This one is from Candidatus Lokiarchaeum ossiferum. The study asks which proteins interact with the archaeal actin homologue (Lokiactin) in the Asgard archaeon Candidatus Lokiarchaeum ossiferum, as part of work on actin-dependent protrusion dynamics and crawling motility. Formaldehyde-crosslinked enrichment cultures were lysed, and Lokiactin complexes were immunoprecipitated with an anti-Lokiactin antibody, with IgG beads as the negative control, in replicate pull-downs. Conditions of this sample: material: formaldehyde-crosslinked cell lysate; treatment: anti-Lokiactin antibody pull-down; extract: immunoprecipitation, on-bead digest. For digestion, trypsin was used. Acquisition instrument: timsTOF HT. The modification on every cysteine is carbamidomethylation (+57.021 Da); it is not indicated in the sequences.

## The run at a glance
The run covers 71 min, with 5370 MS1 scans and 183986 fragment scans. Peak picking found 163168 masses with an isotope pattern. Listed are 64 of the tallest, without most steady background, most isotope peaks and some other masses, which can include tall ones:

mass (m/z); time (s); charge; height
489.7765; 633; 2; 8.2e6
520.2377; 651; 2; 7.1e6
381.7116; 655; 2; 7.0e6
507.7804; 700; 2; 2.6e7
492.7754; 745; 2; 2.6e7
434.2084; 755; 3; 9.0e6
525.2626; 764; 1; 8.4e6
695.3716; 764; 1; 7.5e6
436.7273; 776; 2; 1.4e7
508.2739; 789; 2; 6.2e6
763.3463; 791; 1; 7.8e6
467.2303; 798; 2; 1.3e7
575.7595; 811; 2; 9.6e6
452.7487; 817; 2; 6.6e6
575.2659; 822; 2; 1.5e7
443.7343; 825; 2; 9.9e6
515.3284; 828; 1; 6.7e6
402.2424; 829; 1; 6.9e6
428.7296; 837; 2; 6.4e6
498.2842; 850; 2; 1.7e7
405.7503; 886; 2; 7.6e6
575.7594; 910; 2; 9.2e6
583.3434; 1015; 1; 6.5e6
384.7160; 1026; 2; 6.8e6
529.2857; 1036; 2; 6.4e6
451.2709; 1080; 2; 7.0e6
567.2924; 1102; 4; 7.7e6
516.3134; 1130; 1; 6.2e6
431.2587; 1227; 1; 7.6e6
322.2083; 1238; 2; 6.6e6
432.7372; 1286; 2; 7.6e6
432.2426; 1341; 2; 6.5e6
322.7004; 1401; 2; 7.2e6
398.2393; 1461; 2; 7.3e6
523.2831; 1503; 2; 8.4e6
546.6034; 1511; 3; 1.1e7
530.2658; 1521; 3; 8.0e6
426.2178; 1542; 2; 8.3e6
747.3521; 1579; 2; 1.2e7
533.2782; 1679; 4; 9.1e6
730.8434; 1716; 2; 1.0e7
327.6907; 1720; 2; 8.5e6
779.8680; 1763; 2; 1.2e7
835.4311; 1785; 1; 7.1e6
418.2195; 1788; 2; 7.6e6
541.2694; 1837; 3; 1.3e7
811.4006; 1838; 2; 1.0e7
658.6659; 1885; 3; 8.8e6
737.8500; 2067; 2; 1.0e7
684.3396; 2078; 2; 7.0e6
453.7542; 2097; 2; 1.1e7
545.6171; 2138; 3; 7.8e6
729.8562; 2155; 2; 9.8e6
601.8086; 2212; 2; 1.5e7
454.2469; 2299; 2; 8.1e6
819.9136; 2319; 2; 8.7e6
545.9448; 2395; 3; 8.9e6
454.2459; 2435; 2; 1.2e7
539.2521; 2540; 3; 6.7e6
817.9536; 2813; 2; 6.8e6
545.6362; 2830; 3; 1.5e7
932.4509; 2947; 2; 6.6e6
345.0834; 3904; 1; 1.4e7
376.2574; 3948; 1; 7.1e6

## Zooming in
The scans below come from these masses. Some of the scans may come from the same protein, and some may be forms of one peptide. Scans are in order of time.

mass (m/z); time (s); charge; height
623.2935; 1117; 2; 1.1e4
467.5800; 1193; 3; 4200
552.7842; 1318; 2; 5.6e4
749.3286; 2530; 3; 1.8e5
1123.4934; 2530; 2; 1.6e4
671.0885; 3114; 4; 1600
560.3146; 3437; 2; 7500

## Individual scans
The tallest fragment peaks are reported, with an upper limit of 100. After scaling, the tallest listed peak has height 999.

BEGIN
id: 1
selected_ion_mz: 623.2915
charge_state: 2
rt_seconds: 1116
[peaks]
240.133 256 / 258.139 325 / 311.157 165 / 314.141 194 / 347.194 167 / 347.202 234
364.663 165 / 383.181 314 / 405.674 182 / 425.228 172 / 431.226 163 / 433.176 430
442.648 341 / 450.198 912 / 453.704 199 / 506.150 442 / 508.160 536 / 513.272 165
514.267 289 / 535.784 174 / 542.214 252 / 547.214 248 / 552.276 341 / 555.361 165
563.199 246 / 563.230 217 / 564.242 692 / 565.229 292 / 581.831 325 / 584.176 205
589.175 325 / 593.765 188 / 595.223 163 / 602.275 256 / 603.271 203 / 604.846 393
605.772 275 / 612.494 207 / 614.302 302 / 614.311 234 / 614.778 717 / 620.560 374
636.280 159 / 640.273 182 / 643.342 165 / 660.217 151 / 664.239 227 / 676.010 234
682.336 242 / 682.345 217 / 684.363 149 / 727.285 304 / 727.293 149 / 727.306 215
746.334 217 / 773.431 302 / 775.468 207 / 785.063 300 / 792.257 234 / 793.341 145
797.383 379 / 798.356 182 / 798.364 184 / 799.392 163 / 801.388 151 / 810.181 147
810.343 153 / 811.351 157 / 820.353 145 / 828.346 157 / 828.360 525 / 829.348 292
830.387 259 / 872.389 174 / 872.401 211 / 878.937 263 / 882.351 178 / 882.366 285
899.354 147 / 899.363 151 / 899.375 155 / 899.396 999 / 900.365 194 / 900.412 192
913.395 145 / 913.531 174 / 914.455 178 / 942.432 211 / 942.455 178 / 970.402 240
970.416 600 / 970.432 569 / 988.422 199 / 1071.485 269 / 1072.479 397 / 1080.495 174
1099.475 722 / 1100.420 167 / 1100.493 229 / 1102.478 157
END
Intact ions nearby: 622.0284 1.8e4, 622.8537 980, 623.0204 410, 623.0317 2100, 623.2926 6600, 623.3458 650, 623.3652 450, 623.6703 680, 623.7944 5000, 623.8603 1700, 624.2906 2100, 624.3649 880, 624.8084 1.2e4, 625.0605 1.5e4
Suggested sequence: RYEDYTAAEK, 99%
Peak assignments:
347.194: y3
405.674: b6-H2O^2
450.198: b7^2
547.214: b4-NH3
564.242: b4
614.778: parent-NH3^2
682.336: y6
727.306: b5
797.383: y7
810.343: b6-H2O
811.351: b6-H2O+i
828.346: b6
882.366: b7-NH3
899.396: b7
942.432: a8
970.432: b8
1071.485: a9
1099.475: b9

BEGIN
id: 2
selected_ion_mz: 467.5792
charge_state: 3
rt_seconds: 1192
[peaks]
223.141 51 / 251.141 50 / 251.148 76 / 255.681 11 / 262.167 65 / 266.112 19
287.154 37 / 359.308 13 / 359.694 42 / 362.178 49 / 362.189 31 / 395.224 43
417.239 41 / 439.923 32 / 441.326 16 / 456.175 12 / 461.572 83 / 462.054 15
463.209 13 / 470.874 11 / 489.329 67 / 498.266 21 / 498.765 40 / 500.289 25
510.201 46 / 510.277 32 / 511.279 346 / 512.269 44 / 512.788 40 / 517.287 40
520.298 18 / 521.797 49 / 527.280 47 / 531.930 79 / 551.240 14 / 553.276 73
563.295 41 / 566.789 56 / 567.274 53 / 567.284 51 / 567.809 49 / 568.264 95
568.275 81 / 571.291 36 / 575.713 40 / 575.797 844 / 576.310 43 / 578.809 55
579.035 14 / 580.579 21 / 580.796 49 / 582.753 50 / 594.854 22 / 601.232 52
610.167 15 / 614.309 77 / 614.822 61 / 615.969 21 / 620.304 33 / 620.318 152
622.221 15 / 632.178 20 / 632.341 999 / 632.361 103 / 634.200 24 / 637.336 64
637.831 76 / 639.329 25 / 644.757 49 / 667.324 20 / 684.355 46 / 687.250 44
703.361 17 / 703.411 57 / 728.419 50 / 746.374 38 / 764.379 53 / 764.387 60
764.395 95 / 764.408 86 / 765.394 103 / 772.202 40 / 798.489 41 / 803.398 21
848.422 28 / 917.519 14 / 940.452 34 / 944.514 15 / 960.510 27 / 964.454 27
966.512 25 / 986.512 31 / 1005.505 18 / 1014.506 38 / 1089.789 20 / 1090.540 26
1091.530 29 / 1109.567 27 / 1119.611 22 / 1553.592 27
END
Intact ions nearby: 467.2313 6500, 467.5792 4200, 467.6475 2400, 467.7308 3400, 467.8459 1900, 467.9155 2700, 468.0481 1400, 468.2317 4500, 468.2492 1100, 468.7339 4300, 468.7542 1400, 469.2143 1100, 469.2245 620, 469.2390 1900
Suggested sequence: HIETRPVYTER, 99%
Peak assignments:
251.148: b2
362.178: b3-H2O
417.239: b7^2
461.572: parent-H2O^3
498.765: b8^2
511.279: y8^2
551.240: y4-NH3
566.789: y9-H2O^2
567.284: y9-NH3^2
568.275: y4
575.797: y9^2
620.318: b5-NH3
632.341: y10^2
637.336: b5
746.374: y6-H2O
764.395: y6

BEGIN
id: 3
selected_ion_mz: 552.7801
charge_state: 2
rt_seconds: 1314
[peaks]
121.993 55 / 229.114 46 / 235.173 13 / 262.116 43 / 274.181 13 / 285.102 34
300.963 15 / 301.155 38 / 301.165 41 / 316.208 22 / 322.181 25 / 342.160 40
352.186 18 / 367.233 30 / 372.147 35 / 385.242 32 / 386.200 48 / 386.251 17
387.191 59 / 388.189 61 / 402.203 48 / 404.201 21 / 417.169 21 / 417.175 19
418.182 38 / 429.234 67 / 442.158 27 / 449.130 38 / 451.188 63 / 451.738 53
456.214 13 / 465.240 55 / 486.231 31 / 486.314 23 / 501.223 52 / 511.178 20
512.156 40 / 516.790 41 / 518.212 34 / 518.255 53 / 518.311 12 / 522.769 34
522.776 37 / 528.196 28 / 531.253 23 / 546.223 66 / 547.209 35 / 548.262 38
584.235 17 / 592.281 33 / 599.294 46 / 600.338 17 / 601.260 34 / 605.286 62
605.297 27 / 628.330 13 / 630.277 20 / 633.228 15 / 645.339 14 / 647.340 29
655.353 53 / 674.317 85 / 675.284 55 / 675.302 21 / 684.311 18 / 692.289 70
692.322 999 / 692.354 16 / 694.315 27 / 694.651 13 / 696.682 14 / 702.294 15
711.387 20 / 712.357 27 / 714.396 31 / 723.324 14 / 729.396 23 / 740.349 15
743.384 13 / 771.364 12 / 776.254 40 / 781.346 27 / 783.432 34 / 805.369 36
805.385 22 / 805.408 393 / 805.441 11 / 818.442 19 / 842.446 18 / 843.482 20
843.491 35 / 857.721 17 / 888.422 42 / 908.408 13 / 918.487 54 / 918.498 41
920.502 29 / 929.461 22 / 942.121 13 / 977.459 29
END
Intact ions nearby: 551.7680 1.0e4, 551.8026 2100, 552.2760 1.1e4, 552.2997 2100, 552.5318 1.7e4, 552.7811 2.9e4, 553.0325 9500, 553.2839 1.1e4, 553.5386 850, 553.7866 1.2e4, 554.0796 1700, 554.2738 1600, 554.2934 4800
Suggested sequence: ADLISSNQEK, 99%
Peak assignments:
386.200: y3-H2O
387.191: y3-NH3
417.175: internal SSNQ
429.234: internal DLIS
501.223: y4-NH3
518.255: y4
605.286: y5
674.317: y6-H2O
675.302: y6-NH3
684.311: b7-NH3
692.322: y6
805.408: y7
918.487: y8

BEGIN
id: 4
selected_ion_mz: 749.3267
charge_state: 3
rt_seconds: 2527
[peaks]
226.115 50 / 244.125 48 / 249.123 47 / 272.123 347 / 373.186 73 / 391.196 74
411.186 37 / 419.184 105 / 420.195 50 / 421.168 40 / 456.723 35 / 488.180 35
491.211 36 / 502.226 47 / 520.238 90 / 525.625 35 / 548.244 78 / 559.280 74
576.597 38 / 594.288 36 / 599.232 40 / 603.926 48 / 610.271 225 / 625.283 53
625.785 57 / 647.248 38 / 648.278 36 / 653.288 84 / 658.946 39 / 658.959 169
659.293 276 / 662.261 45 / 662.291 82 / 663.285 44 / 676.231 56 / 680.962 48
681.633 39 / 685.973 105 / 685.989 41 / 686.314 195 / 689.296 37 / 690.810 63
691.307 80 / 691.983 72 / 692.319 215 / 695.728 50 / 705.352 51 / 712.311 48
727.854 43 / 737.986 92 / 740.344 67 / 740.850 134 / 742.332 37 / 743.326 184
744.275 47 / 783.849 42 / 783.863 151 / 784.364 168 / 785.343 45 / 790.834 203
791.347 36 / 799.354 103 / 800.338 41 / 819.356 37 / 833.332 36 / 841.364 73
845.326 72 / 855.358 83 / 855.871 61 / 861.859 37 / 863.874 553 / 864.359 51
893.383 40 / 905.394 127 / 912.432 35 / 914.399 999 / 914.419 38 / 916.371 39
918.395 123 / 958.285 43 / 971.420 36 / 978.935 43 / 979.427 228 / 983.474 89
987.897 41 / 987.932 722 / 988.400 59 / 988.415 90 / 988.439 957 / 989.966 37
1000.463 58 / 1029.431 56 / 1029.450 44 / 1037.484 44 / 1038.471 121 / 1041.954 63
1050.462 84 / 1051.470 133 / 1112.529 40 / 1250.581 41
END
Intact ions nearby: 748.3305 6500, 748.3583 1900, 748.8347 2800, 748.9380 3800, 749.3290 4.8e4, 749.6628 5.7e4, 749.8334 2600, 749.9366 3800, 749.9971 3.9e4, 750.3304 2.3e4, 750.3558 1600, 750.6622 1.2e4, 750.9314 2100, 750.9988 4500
Suggested sequence: GDVFTCSVMHEALHNHYTQ, 99%
Peak assignments:
244.125: a3
249.123: internal FT
272.123: b3
411.186: y3
456.723: y7^2
502.226: b5-H2O
520.238: b5
548.244: y4
625.283: y10^2
625.785: y10^2+i
658.959: y16^3
659.293: y16^3+i
662.261: b6-H2O
662.291: y5
690.810: y11^2
691.307: y11^2+i
691.983: y17^3
740.344: y12^2
743.326: parent-H2O^3
783.849: b14-H2O^2
783.863: y13^2
784.364: y13^2+i
799.354: y6
841.364: b15-NH3^2
855.358: y14-NH3^2
863.874: y14^2
905.394: y15-H2O^2
912.432: y7
914.399: y15^2
918.395: b16^2
978.935: y16-H2O^2
979.427: y16-NH3^2
983.474: y8
987.932: y16^2
988.439: y16^2+i
1037.484: y17^2
1041.954: b18-NH3^2
1050.462: b18^2
1112.529: y9

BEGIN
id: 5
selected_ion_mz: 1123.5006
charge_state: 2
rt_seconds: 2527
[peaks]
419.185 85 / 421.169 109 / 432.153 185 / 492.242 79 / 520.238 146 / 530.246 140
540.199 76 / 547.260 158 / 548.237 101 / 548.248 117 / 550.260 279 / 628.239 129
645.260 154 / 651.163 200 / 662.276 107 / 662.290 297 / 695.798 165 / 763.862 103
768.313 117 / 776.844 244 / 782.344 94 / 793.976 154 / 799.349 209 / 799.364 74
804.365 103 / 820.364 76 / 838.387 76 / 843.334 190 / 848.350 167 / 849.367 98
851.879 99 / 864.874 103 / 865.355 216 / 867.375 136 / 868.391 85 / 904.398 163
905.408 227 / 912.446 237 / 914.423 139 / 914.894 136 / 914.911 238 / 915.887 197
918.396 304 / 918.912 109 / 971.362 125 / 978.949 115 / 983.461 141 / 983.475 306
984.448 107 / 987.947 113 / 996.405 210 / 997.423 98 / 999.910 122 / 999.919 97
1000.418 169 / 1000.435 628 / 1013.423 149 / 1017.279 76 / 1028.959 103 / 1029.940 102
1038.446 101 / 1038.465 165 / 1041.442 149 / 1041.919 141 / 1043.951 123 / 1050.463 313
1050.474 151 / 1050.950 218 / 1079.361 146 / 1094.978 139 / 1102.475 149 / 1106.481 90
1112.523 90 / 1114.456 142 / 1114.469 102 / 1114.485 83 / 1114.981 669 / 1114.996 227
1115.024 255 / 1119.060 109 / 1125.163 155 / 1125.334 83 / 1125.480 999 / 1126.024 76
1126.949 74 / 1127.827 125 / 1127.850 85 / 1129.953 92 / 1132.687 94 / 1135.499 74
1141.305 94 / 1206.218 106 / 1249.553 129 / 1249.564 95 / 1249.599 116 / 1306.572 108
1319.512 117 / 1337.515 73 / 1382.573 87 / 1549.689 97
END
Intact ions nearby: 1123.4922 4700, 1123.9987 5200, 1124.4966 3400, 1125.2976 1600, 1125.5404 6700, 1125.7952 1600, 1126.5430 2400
The same neutral mass as scan 4, at another charge and at about the same time. The peaks in common include that scan's b18^2, y4, y5, y6, y7, y8, y9 and y16^2.
Suggested sequence: GDVFTCSVMHEALHNHYTQ, 99%
Peak assignments:
419.185: b4
492.242: a5
520.238: b5
530.246: y4-H2O
548.248: y4
645.260: y5-NH3
662.290: y5
799.349: y6
848.350: b8-H2O
905.408: y15-H2O^2
912.446: y7
918.396: b16^2
983.475: y8
987.947: y16^2
997.423: b9
999.919: b17^2
1000.418: b17^2+i
1028.959: y17-NH3^2
1041.442: b18-H2O^2
1050.463: b18^2
1094.978: y18^2
1112.523: y9
1114.485: parent-H2O^2
1114.981: parent-NH3^2
1249.564: y10
1549.689: y13-NH3

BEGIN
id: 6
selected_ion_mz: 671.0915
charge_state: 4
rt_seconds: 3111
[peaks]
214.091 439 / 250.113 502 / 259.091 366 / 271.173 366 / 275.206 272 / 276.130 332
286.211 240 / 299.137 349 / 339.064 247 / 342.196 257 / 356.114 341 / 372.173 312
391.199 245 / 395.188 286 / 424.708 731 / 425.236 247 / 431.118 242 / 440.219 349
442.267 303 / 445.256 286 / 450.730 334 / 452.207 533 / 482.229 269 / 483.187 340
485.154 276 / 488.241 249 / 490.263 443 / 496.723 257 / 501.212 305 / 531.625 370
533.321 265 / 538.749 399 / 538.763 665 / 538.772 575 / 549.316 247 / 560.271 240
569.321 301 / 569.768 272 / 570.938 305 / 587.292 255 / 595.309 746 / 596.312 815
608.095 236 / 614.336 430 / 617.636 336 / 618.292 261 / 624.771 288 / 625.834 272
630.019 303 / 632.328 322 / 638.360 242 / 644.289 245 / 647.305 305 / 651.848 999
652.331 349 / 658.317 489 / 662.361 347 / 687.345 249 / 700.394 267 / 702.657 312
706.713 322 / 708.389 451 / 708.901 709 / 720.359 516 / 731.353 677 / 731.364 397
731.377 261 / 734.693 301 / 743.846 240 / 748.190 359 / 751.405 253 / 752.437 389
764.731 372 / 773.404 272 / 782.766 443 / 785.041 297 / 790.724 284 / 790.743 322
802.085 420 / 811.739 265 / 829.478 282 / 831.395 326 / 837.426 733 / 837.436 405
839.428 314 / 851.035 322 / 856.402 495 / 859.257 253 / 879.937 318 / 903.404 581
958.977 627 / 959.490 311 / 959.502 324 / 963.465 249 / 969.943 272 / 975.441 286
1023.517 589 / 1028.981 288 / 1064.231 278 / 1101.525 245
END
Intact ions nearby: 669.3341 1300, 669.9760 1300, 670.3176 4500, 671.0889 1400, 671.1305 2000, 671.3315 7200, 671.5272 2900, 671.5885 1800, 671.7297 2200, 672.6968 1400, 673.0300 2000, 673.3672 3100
Suggested sequence: NYLVFQNEEELIIIDQHAAHER, 99%
Peak assignments:
391.199: b3
424.708: y7^2
482.229: y8^2
490.263: b4
538.763: y9^2
595.309: y10^2
651.848: y11^2
708.389: y12^2
720.359: y6
731.364: y18^3
802.085: y20^3
831.395: y7-NH3
837.436: y14^2
958.977: y16^2

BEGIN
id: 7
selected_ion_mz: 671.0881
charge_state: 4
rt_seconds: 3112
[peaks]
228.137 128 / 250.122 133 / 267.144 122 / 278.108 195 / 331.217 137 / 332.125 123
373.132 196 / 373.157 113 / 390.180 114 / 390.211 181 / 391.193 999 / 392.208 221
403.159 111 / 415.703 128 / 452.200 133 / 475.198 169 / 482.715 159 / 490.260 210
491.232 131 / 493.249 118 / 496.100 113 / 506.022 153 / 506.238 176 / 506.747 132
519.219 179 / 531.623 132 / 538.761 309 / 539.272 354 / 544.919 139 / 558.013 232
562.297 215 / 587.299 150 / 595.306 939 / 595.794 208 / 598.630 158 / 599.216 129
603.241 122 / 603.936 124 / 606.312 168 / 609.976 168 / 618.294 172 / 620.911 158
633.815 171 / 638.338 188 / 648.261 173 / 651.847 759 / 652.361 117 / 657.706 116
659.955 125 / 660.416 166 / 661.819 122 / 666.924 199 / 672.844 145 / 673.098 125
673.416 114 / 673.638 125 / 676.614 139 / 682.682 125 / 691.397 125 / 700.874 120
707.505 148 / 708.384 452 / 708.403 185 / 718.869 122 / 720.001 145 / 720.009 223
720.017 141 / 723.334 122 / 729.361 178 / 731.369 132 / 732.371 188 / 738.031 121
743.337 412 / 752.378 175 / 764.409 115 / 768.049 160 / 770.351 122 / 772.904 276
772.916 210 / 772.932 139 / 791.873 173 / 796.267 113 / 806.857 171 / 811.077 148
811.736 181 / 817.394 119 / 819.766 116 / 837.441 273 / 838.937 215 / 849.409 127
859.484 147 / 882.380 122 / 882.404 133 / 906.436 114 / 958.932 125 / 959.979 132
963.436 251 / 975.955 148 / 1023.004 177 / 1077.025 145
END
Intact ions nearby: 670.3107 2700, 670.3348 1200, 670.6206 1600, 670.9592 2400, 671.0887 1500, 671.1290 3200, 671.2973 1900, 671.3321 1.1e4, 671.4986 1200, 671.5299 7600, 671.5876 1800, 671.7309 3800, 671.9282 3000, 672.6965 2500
Same precursor as scan 6 and at about the same time. The peaks in common include scan 6's b3, b4, y9^2, y10^2, y11^2, y12^2, y14^2 and y18^3.
Suggested sequence: NYLVFQNEEELIIIDQHAAHER, 90%
Peak assignments:
250.122: a2
373.132: internal NEE
391.193: b3
415.703: y7-H2O^2
490.260: b4
519.219: internal FQNE
538.761: y9^2
595.306: y10^2
651.847: y11^2
708.384: y12^2
731.369: y18^3
764.409: y13-NH3^2
772.916: y13^2
837.441: y14^2
963.436: y8
1023.004: y17^2
1077.025: b18-NH3^2

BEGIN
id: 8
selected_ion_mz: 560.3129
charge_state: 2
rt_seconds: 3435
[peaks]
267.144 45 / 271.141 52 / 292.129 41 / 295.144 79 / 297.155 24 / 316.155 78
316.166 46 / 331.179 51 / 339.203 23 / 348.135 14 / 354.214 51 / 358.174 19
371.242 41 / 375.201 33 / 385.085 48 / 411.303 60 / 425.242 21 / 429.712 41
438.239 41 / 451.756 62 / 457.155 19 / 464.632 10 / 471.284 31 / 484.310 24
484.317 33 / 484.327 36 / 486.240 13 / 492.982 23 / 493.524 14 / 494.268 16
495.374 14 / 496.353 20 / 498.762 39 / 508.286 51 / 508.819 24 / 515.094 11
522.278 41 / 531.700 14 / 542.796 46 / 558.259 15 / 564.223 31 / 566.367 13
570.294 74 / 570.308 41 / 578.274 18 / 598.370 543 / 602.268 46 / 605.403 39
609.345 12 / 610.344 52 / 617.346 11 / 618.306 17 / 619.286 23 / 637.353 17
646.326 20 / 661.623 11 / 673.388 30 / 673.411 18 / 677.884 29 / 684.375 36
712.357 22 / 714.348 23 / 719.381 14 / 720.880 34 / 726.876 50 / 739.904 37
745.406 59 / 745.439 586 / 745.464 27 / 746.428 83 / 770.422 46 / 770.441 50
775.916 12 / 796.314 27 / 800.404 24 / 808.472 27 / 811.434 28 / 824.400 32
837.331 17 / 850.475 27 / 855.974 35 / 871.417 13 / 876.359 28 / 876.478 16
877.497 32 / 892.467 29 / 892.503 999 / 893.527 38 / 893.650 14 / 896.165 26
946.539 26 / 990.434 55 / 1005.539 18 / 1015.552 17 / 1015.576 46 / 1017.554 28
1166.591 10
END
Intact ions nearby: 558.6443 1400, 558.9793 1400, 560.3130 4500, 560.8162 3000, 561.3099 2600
Suggested sequence: NLFFNLPVR, 90%
Peak assignments:
295.144: internal FF
354.214: y3-NH3
358.174: b3-NH3
371.242: y3
375.201: b3
438.239: y7-NH3^2
484.327: y4
522.278: b4
598.370: y5
618.306: b5-H2O
619.286: b5-NH3
745.439: y6
892.503: y7

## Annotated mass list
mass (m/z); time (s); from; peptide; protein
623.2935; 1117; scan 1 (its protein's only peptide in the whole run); RYEDYTAAEK; DNA-directed RNA polymerase subunit K (A0ABY6HYK2) (rests on one peptide)
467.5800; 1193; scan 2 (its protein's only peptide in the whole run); HIETRPVYTER; HTH-type transcriptional regulator MntR (A0ABY6HZ28) (rests on one peptide)
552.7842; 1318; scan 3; ADLISSNQEK; mutL
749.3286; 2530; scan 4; GDVFTCSVMHEALHNHYTQ; -
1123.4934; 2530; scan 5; GDVFTCSVMHEALHNHYTQ; -
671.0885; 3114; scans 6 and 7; NYLVFQNEEELIIIDQHAAHER; mutL
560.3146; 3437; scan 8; NLFFNLPVR; mutL

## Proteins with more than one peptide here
- Scans 3, 6, 7 and 8: 3 peptides of DNA mismatch repair protein MutL (mutL, A0ABY6HT74). These scans cover residues 147-155, 345-354 and 493-514 of its 675 residues.